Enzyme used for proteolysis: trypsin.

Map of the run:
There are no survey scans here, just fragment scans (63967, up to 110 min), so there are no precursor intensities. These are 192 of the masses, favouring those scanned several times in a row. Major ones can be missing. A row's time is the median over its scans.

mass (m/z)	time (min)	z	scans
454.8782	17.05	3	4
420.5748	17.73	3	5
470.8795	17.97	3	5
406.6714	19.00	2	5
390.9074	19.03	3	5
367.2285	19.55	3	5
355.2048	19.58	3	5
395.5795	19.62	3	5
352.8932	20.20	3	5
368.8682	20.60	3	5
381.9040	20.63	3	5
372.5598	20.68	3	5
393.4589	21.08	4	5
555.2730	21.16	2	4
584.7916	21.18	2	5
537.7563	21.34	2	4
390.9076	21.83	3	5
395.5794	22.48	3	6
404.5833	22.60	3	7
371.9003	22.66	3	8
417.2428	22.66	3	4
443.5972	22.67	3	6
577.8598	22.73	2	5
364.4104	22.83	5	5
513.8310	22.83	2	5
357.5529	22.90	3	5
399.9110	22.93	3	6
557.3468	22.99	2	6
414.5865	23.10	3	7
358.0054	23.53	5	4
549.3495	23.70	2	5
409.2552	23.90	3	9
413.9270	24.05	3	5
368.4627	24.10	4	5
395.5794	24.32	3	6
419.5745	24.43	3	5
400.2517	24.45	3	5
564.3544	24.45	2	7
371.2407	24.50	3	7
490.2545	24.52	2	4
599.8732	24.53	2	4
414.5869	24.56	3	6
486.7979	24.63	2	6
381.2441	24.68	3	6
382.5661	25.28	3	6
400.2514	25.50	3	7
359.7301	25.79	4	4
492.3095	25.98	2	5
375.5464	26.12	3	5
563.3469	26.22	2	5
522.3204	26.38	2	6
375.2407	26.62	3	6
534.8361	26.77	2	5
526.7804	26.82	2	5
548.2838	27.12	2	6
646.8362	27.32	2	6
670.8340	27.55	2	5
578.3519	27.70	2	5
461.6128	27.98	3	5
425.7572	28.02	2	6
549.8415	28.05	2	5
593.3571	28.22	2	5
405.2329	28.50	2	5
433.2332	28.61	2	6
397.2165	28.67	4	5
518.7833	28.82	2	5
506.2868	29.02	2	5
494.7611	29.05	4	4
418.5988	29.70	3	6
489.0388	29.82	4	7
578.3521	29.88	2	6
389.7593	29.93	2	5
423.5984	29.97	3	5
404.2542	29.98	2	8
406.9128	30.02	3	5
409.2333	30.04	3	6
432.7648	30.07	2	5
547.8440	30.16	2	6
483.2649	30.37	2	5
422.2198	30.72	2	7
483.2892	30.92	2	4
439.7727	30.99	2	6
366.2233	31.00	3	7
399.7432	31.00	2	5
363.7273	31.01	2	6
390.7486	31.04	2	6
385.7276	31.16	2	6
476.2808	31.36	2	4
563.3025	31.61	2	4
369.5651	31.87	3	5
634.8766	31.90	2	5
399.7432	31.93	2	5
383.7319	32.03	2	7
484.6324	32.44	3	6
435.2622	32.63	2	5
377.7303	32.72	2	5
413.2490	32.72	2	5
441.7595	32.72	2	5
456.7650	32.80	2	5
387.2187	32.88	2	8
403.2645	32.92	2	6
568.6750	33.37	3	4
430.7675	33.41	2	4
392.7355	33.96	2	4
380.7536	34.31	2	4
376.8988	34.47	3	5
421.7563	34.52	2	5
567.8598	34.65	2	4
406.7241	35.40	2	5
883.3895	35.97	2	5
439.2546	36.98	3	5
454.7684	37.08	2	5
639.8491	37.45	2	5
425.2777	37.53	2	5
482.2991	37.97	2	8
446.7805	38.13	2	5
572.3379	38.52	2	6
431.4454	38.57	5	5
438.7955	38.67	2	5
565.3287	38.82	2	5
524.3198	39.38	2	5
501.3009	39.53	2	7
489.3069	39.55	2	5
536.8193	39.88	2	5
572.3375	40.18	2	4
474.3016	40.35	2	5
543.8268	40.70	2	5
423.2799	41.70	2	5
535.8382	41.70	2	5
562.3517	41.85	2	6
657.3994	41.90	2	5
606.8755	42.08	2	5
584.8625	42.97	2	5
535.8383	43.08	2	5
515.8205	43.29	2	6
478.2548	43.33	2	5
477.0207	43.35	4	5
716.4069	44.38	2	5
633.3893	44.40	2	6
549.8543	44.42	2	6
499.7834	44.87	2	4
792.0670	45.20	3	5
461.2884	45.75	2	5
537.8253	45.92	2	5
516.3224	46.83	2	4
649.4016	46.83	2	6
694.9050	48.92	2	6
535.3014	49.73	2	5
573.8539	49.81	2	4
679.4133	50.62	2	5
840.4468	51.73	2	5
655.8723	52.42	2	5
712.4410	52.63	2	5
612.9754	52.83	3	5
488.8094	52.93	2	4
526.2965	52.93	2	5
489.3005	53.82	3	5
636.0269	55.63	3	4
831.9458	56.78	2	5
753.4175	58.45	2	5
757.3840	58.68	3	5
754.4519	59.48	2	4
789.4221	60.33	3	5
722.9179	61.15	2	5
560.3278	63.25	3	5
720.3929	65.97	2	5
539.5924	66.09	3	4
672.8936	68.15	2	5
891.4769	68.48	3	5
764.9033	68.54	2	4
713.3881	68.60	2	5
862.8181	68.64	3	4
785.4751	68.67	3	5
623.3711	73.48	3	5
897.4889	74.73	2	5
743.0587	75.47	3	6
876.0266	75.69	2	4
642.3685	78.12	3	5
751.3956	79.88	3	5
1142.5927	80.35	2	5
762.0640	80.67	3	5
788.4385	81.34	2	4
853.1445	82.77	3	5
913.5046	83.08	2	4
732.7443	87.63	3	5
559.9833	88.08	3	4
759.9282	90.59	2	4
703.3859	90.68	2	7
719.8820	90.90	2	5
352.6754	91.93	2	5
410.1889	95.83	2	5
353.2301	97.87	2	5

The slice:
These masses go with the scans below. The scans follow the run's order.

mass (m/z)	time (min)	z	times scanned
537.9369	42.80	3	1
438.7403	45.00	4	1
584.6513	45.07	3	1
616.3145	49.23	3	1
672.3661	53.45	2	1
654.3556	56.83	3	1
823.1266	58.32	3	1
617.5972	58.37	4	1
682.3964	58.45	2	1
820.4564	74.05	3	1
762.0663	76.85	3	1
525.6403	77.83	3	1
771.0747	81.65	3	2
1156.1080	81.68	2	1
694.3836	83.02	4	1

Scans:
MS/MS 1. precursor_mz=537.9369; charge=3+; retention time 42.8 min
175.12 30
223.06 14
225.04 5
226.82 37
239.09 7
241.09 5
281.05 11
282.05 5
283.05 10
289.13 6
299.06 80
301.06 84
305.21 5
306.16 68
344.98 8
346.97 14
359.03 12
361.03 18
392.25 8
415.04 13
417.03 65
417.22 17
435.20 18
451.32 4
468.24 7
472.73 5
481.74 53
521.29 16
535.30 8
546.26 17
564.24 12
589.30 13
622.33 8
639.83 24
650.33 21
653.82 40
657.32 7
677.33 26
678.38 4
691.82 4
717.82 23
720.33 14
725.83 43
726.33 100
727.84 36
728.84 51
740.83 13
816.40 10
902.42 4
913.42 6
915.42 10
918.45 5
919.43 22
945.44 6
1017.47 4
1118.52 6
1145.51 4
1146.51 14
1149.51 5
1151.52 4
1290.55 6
Suggested sequence: [TMTpro]-SEEERLEEMR [0.99]
Ion assignments: 175.12 = y1, 289.13 = y2-NH3, 305.21 = tag ion, 306.16 = y2, 392.25 = b1, 417.22 = y6^2, 435.20 = y3, 468.24 = b5^2, 472.73 = y7-H2O^2, 481.74 = y7^2, 521.29 = b2, 546.26 = y8^2, 564.24 = y4, 589.30 = b7^2, 622.33 = a3, 650.33 = b3, 653.82 = b8^2, 677.33 = y5, 816.40 = y6-NH3, 918.45 = b5-NH3, 945.44 = y7-NH3

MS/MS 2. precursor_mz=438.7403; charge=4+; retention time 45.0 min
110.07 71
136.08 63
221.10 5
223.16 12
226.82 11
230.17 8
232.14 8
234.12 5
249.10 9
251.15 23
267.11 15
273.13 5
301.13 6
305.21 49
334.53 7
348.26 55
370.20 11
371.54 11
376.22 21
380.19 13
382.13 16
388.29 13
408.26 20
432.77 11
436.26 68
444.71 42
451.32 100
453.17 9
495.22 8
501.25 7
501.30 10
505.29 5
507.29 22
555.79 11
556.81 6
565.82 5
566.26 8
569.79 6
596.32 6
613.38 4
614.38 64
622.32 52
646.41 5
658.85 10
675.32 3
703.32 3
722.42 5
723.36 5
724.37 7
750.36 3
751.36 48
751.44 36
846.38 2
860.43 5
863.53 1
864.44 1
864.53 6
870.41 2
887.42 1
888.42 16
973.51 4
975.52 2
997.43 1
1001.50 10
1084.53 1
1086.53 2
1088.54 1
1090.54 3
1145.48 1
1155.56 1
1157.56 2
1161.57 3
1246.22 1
Suggested sequence: [TMTpro]-MADEHLHYK[TMTpro] [0.99]
Ion assignments: 110.07 = immonium H, 136.08 = immonium Y, 249.10 = int(EH-H2O), 251.15 = y3^3, 267.11 = int(EH), 273.13 = int(HY-CO), 301.13 = int(HY), 305.21 = tag ion, 334.53 = y5^3, 376.22 = y3^2, 380.19 = b7^3, 382.13 = int(DEH), 408.26 = a1, 432.77 = y4^2, 436.26 = b1, 444.71 = b5^2, 451.32 = y1, 453.17 = int(ADEH), 495.22 = int(DEHL), 501.25 = b6^2, 501.30 = y5^2, 507.29 = b2, 556.81 = y6-H2O^2, 565.82 = y6^2, 569.79 = b7^2, 614.38 = y2, 622.32 = b3, 658.85 = y8^2, 723.36 = a4, 751.36 = b4, 751.44 = y3, 860.43 = a5, 864.53 = y4, 870.41 = b5-H2O, 888.42 = b5, 973.51 = a6, 1001.50 = b6

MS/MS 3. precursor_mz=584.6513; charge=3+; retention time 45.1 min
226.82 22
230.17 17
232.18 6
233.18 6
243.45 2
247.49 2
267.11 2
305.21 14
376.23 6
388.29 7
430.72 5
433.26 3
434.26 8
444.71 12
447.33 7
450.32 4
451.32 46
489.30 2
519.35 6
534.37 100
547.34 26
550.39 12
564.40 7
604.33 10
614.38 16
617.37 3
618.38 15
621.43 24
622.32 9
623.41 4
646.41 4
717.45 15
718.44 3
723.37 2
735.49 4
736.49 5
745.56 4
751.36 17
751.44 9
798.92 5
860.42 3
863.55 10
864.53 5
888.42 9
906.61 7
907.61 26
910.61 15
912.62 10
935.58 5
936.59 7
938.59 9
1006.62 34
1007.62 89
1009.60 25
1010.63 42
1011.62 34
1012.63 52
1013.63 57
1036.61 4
The same neutral mass as scan 2, at another charge and at about the same time. Shared peaks include scan 2's b4, b5, b5^2, y1, y2, y3, y3^2 and y4.
Suggested sequence: [TMTpro]-MADEHLHYK[TMTpro] [0.90]
Ion assignments: 305.21 = tag ion, 376.23 = y3^2, 444.71 = b5^2, 451.32 = y1, 614.38 = y2, 622.32 = b3, 723.37 = a4, 751.36 = b4, 751.44 = y3, 860.42 = a5, 864.53 = y4, 888.42 = b5

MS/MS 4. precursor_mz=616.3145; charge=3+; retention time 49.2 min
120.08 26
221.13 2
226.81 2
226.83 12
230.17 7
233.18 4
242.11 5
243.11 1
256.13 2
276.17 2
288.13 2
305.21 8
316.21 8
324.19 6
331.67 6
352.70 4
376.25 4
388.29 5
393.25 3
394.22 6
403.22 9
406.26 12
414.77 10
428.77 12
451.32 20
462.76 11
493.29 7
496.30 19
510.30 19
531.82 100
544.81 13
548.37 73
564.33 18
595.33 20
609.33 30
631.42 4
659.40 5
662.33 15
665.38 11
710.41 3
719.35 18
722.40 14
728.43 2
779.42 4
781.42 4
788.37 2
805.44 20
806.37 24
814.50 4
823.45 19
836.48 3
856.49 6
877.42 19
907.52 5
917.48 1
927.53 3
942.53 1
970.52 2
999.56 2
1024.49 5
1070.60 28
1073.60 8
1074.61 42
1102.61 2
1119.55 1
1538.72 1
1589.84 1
Suggested sequence: [TMTpro]-TSATGTFASGPGTMTR [0.99]
Ion assignments: 120.08 = immonium F, 242.11 = int(SGP), 256.13 = int(PGT), 276.17 = y2, 305.21 = tag ion, 331.67 = y6^2, 406.26 = b1, 493.29 = b2, 564.33 = b3, 662.33 = y6, 665.38 = b4, 719.35 = y7, 722.40 = b5, 788.37 = y8-H2O, 805.44 = b6-H2O, 823.45 = b6, 877.42 = y9, 970.52 = b7, 1024.49 = y10

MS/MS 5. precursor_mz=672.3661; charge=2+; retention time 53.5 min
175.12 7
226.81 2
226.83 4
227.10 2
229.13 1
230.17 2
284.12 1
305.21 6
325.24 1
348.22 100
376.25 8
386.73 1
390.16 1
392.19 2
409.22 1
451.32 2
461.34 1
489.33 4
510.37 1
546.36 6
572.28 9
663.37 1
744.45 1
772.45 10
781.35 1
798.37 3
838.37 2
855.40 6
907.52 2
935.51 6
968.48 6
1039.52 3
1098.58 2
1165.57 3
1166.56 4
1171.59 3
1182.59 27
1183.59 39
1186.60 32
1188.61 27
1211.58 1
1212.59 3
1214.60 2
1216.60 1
Suggested sequence: [TMTpro]-ALGPEYYAR [0.99]
Ion assignments: 175.12 = y1, 229.13 = y2-NH3, 284.12 = int(GPE), 305.21 = tag ion, 376.25 = b1, 390.16 = int(PEY), 392.19 = y3-NH3, 409.22 = y3, 461.34 = a2, 489.33 = b2, 546.36 = b3, 572.28 = y4, 663.37 = parent-H2O^2, 744.45 = a5, 772.45 = b5, 781.35 = y6-NH3, 798.37 = y6, 838.37 = y7-NH3, 855.40 = y7, 907.52 = a6, 935.51 = b6, 968.48 = y8, 1098.58 = b7

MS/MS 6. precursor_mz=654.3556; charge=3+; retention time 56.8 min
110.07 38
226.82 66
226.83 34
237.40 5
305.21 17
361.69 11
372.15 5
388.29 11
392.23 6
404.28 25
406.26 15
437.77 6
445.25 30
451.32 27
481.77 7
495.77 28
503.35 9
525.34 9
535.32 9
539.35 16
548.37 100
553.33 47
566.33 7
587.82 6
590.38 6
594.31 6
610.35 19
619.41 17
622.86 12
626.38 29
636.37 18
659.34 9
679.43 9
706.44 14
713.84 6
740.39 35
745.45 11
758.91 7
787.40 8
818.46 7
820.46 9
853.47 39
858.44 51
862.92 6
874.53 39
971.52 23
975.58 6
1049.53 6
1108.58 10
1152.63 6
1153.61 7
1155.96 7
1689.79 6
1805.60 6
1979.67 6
Suggested sequence: [TMTpro]-YGSQIHIAQVDVGNR [0.99]
Ion assignments: 110.07 = immonium H, 305.21 = tag ion, 445.25 = y4, 495.77 = b6^2, 587.82 = b8^2, 594.31 = b3-H2O, 659.34 = y6, 740.39 = b4, 758.91 = b11^2, 787.40 = y7, 853.47 = b5, 858.44 = y8, 971.52 = y9, 1108.58 = y10

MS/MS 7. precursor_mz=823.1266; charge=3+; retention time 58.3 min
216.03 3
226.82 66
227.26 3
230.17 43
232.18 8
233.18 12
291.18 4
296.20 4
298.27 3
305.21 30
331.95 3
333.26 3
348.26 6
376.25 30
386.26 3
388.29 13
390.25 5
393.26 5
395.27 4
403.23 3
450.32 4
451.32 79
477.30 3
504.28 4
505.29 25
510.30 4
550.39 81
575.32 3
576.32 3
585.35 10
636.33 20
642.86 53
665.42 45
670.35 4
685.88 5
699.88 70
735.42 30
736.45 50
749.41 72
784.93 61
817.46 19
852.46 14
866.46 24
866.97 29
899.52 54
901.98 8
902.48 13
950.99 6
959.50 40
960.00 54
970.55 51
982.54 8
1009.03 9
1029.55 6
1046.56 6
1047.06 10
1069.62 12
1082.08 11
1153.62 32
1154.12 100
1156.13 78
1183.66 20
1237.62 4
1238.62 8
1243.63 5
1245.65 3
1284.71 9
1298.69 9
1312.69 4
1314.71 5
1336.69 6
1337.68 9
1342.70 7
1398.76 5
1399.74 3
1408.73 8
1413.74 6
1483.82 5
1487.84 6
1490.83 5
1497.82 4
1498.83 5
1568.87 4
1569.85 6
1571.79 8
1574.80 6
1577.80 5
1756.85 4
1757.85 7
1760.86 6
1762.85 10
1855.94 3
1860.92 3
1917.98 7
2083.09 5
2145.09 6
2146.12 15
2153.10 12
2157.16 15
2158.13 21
Suggested sequence: [TMTpro]-AEMTK[TMTpro]DNVAYADVK[TMTpro] [0.99]
Ion assignments: 305.21 = tag ion, 348.26 = a1, 376.25 = b1, 451.32 = y1, 477.30 = a2, 505.29 = b2, 550.39 = y2, 585.35 = b5^2, 636.33 = b3, 642.86 = b6^2, 665.42 = y3, 699.88 = b7^2, 736.45 = y4, 749.41 = b8^2, 784.93 = b9^2, 817.46 = parent-NH3^3, 866.46 = b10^2, 866.97 = b10^2 13C, 899.52 = y5, 901.98 = b11^2, 902.48 = b11^2 13C, 950.99 = b12-NH3^2, 959.50 = b12^2, 960.00 = b12^2 13C, 970.55 = y6, 1009.03 = b13^2, 1046.56 = y13^2, 1047.06 = y13^2 13C, 1069.62 = y7, 1183.66 = y8, 1284.71 = b6, 1298.69 = y9, 1398.76 = b7, 1497.82 = b8, 1498.83 = b8 13C, 1568.87 = b9, 1917.98 = b12

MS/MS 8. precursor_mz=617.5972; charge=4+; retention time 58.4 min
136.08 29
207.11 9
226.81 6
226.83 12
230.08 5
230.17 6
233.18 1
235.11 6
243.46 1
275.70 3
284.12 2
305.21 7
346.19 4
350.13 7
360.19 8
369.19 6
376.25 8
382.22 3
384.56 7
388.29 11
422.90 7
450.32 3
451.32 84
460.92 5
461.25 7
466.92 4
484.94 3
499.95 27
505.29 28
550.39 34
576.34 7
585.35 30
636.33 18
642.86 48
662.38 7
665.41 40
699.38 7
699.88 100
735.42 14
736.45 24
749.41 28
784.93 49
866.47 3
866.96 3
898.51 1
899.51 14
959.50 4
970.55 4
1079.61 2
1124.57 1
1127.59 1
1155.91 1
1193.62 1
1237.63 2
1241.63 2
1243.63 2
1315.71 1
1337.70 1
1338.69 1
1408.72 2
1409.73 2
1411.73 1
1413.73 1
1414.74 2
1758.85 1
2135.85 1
Same neutral mass as scan 7, at another charge and at about the same time. Shared peaks include scan 7's b10^2, b12^2, y1, y2, y3, y4, y5 and y6.
Suggested sequence: [TMTpro]-AEMTK[TMTpro]DNVAYADVK[TMTpro] [0.99]
Ion assignments: 136.08 = immonium Y, 207.11 = int(AY-CO), 230.08 = int(DN), 235.11 = int(AY), 275.70 = y2^2, 305.21 = tag ion, 350.13 = int(YAD), 376.25 = b1, 451.32 = y1, 505.29 = b2, 550.39 = y2, 576.34 = b5-H2O^2, 585.35 = b5^2, 636.33 = b3, 642.86 = b6^2, 662.38 = int(K[TMTpro]DN), 665.41 = y3, 699.88 = b7^2, 736.45 = y4, 749.41 = b8^2, 784.93 = b9^2, 866.47 = b10^2, 866.96 = b10^2 13C, 899.51 = y5, 959.50 = b12^2, 970.55 = y6

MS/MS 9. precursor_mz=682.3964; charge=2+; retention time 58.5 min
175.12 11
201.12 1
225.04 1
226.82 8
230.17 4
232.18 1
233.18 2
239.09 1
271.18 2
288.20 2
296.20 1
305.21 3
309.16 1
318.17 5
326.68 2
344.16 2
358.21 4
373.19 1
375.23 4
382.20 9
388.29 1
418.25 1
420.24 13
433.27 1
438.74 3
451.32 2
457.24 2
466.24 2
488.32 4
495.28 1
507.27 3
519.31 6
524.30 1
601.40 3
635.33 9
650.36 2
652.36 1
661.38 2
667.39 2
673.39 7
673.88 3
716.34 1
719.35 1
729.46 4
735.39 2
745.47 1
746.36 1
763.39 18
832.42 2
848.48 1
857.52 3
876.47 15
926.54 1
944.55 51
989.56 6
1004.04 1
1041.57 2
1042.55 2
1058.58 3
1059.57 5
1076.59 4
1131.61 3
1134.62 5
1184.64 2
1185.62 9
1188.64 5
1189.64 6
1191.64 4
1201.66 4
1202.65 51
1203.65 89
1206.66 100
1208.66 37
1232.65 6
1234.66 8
Suggested sequence: [TMTpro]-DSQQLISLR [0.99]
Ion assignments: 175.12 = y1, 271.18 = y2-NH3, 288.20 = y2, 305.21 = tag ion, 344.16 = int(SQQ), 358.21 = y3-NH3, 375.23 = y3, 420.24 = b1, 457.24 = int(SQQL), 488.32 = y4, 507.27 = b2, 601.40 = y5, 635.33 = b3, 673.39 = parent-H2O^2, 673.88 = parent-NH3^2, 729.46 = y6, 735.39 = a4, 746.36 = b4-NH3, 763.39 = b4, 848.48 = a5, 857.52 = y7, 876.47 = b5, 926.54 = y8-H2O, 944.55 = y8, 989.56 = b6, 1058.58 = b7-H2O, 1076.59 = b7

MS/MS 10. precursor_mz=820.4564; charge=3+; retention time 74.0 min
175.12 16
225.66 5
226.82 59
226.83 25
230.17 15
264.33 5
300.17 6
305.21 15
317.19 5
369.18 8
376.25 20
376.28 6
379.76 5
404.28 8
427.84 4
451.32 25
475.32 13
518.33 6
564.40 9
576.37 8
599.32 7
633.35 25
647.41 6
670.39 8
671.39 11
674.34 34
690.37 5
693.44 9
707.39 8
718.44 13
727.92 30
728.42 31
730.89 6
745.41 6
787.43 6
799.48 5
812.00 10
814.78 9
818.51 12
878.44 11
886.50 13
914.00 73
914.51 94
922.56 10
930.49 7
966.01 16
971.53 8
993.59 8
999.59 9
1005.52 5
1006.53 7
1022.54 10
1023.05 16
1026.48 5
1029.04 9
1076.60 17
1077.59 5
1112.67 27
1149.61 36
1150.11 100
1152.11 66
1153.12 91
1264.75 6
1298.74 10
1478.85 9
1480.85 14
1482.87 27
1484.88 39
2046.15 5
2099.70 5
Suggested sequence: [TMTpro]-VNDGISDRADLLSAQALVAAR [0.99]
Ion assignments: 175.12 = y1, 300.17 = y3-NH3, 305.21 = tag ion, 317.19 = y3, 376.28 = a1, 404.28 = b1, 518.33 = b2, 633.35 = b3, 674.34 = b10^2, 690.37 = b4, 727.92 = y14^2, 728.42 = y14^2 13C, 730.89 = b11^2, 787.43 = b12^2, 799.48 = y8, 814.78 = parent-NH3^3, 886.50 = y9, 914.00 = y18^2, 914.51 = y18^2 13C, 930.49 = b15^2, 966.01 = b16^2, 971.53 = y19^2, 999.59 = y10, 1005.52 = b7, 1022.54 = b17^2, 1112.67 = y11, 1298.74 = y13
Apparently also in the isolation window: [TMTpro]-AVTAAVEELK[TMTpro] (2+, m/z 820.00): 451.32 = y1, 475.32 = b2, 564.40 = y2, 576.37 = b3, 647.41 = b4, 693.44 = y3, 718.44 = b5

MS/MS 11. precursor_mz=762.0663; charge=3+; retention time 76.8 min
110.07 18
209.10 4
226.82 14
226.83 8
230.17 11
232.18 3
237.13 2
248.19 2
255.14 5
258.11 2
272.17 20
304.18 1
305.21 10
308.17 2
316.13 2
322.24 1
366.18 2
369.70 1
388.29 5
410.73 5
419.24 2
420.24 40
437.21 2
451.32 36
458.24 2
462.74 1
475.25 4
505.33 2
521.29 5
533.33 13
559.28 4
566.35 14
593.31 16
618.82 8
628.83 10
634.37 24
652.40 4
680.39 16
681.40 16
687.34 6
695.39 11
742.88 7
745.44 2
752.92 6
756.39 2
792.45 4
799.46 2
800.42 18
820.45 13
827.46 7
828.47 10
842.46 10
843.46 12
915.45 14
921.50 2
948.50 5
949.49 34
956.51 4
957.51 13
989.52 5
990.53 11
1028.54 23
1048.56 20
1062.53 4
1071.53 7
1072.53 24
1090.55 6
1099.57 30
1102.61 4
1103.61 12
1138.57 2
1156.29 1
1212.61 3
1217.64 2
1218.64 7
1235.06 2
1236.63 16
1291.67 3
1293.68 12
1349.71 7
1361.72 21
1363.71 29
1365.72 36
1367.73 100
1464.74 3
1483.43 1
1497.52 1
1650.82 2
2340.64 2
Suggested sequence: [TMTpro]-DTLWEVHALDLQTGEPR [0.99]
Ion assignments: 110.07 = immonium H, 255.14 = y2-NH3, 272.17 = y2, 305.21 = tag ion, 308.17 = int(VHA), 366.18 = int(EVH), 420.24 = b1, 437.21 = int(EVHA), 458.24 = y4, 521.29 = b2, 559.28 = y5, 593.31 = b7^2, 618.82 = y11^2, 628.83 = b8^2, 634.37 = b3, 687.34 = y6, 742.88 = b10^2, 756.39 = parent-NH3^3, 792.45 = a4, 800.42 = y7, 820.45 = b4, 915.45 = y8, 921.50 = a5, 949.49 = b5, 1028.54 = y9, 1048.56 = b6, 1099.57 = y10, 1236.63 = y11, 1464.74 = y13, 1650.82 = y14
Apparently also in the isolation window: [TMTpro]-DLFFEDK[TMTpro] (2+, m/z 761.42): 451.32 = y1, 533.33 = b2, 566.35 = y2, 680.39 = b3, 695.39 = y3, 827.46 = b4, 842.46 = y4, 956.51 = b5, 989.52 = y5, 1071.53 = b6, 1102.61 = y6

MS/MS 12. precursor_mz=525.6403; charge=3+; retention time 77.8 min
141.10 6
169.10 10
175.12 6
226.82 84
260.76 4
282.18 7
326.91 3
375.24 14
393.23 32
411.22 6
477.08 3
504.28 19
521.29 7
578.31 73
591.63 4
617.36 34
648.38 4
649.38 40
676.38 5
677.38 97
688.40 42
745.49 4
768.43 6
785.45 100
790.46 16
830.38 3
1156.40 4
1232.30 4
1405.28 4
Suggested sequence: [TMTpro]-SEGVLPAIESLR [0.99]
Ion assignments: 141.10 = int(PA-CO), 169.10 = int(PA), 175.12 = y1, 282.18 = int(LPA), 375.24 = y3, 393.23 = y7^2, 411.22 = int(PAIE), 504.28 = y4, 521.29 = b2, 578.31 = b3, 617.36 = y5, 649.38 = a4, 677.38 = b4, 688.40 = y6, 768.43 = y7-NH3, 785.45 = y7, 790.46 = b5

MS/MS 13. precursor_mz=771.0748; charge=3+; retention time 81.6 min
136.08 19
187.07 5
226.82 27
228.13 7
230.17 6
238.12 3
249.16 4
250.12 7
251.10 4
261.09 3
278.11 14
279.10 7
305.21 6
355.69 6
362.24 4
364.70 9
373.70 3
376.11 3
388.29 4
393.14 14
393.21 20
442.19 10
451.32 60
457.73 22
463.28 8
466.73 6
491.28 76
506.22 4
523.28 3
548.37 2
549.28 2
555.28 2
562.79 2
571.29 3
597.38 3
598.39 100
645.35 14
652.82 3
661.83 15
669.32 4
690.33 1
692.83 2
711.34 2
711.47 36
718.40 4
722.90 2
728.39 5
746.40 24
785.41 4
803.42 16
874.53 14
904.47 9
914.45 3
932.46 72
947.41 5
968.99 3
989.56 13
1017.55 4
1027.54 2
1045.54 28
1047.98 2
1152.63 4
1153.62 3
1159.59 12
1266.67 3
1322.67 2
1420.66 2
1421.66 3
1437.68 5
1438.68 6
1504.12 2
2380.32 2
Suggested sequence: [TMTpro]-GEPGTGEINYDYLFK[TMTpro] [0.99]
Ion assignments: 136.08 = immonium Y, 187.07 = int(GE), 228.13 = int(IN), 250.12 = int(NY-CO), 251.10 = int(YD-CO), 278.11 = int(NY), 279.10 = int(YD), 305.21 = tag ion, 362.24 = b1, 393.14 = int(NYD), 442.19 = int(PGTGE), 451.32 = y1, 463.28 = a2, 491.28 = b2, 506.22 = int(INYD), 555.28 = int(PGTGEI), 598.39 = y2, 645.35 = b4, 711.47 = y3, 718.40 = a5, 728.39 = b5-H2O, 746.40 = b5, 785.41 = b6-H2O, 803.42 = b6, 874.53 = y4, 904.47 = a7, 914.45 = b7-H2O, 932.46 = b7, 989.56 = y5, 1017.55 = a8, 1027.54 = b8-H2O, 1045.54 = b8, 1152.63 = y6, 1159.59 = b9, 1266.67 = y7, 1420.66 = b11-NH3, 1421.66 = b11-NH3 13C, 1437.68 = b11, 1438.68 = b11 13C

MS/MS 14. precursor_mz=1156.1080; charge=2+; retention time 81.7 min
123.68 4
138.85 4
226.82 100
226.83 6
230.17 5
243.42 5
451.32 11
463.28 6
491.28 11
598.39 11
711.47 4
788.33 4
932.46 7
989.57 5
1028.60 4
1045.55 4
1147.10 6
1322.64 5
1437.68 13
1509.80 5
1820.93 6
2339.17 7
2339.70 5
Same neutral mass as scan 13, at another charge and at about the same time. The peaks in common include that scan's b2, b7, b8, b11, y1, y2, y3 and y5.
Suggested sequence: [TMTpro]-GEPGTGEINYDYLFK[TMTpro] [0.99]
Ion assignments: 451.32 = y1, 463.28 = a2, 491.28 = b2, 598.39 = y2, 711.47 = y3, 932.46 = b7, 989.57 = y5, 1045.55 = b8, 1147.10 = parent-H2O^2, 1322.64 = b10, 1437.68 = b11, 1820.93 = y13

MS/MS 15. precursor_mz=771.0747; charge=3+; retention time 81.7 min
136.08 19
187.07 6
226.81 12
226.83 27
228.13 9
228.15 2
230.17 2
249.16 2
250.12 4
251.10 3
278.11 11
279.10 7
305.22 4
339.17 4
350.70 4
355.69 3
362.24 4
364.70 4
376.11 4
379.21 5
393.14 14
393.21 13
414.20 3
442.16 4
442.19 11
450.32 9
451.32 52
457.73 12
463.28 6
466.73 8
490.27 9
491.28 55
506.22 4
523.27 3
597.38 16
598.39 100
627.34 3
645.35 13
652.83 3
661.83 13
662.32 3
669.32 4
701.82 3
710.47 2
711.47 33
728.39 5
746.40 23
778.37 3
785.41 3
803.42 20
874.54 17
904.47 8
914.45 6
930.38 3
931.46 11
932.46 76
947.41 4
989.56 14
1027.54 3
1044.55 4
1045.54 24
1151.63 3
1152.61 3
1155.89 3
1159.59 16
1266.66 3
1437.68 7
Same precursor as scan 13 and at about the same time. The peaks in common include that scan's b11, y1, y2, y3, y4, y5, y6 and y7.
Suggested sequence: [TMTpro]-GEPGTGEINYDYLFK[TMTpro] [0.99]
Ion assignments: 136.08 = immonium Y, 187.07 = int(GE), 228.13 = int(IN), 250.12 = int(NY-CO), 251.10 = int(YD-CO), 278.11 = int(NY), 279.10 = int(YD), 305.22 = tag ion, 362.24 = b1, 393.14 = int(NYD), 414.20 = int(GEIN), 442.16 = int(YDY), 442.19 = int(PGTGE), 451.32 = y1, 463.28 = a2, 491.28 = b2, 506.22 = int(INYD), 598.39 = y2, 627.34 = b4-H2O, 645.35 = b4, 711.47 = y3, 728.39 = b5-H2O, 746.40 = b5, 785.41 = b6-H2O, 803.42 = b6, 874.54 = y4, 904.47 = a7, 914.45 = b7-H2O, 932.46 = b7, 989.56 = y5, 1027.54 = b8-H2O, 1045.54 = b8, 1152.61 = y6, 1159.59 = b9, 1266.66 = y7, 1437.68 = b11

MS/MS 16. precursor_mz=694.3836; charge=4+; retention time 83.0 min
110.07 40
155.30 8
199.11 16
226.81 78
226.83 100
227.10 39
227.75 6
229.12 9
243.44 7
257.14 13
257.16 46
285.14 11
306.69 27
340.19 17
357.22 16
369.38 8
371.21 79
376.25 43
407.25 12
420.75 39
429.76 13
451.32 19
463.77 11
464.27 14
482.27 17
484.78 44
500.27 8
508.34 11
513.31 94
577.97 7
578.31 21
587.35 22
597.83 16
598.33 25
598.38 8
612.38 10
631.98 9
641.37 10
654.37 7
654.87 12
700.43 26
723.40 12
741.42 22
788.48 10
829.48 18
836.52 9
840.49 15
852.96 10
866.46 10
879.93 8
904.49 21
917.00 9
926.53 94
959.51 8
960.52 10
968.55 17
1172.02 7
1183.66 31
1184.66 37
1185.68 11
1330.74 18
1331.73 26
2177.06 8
Suggested sequence: [TMTpro]-AHVEVQPEIHFGTVPEIAELVR [0.99]
Ion assignments: 110.07 = immonium H, 199.11 = int(PE-CO), 227.10 = int(PE), 229.12 = int(VE), 257.14 = int(HF-CO), 257.16 = b2^2, 285.14 = int(HF), 306.69 = b3^2, 340.19 = int(PEI), 371.21 = b4^2, 376.25 = b1, 420.75 = b5^2, 463.77 = y8^2, 482.27 = b10^3, 484.78 = b6^2, 513.31 = b2, 587.35 = y5, 597.83 = b8^2, 612.38 = b3, 654.37 = b9^2, 700.43 = y6, 741.42 = b4, 829.48 = y7, 840.49 = b5, 866.46 = b13-H2O^2, 926.53 = y8, 959.51 = y17-NH3^2, 968.55 = b6, 1183.66 = y11, 1184.66 = y11 13C, 1330.74 = y12, 1331.73 = y12 13C

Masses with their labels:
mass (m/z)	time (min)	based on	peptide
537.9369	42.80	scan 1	[TMTpro]-SEEERLEEMR
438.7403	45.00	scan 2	[TMTpro]-MADEHLHYK[TMTpro]
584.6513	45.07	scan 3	[TMTpro]-MADEHLHYK[TMTpro]
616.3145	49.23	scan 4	[TMTpro]-TSATGTFASGPGTMTR
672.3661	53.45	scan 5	[TMTpro]-ALGPEYYAR
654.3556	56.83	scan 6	[TMTpro]-YGSQIHIAQVDVGNR
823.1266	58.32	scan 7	[TMTpro]-AEMTK[TMTpro]DNVAYADVK[TMTpro]
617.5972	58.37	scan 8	[TMTpro]-AEMTK[TMTpro]DNVAYADVK[TMTpro]
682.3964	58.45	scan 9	[TMTpro]-DSQQLISLR
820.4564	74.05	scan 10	[TMTpro]-VNDGISDRADLLSAQALVAAR
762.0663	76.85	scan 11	[TMTpro]-DTLWEVHALDLQTGEPR
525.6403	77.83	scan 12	[TMTpro]-SEGVLPAIESLR
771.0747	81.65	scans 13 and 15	[TMTpro]-GEPGTGEINYDYLFK[TMTpro]
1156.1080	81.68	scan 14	[TMTpro]-GEPGTGEINYDYLFK[TMTpro]
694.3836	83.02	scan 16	[TMTpro]-AHVEVQPEIHFGTVPEIAELVR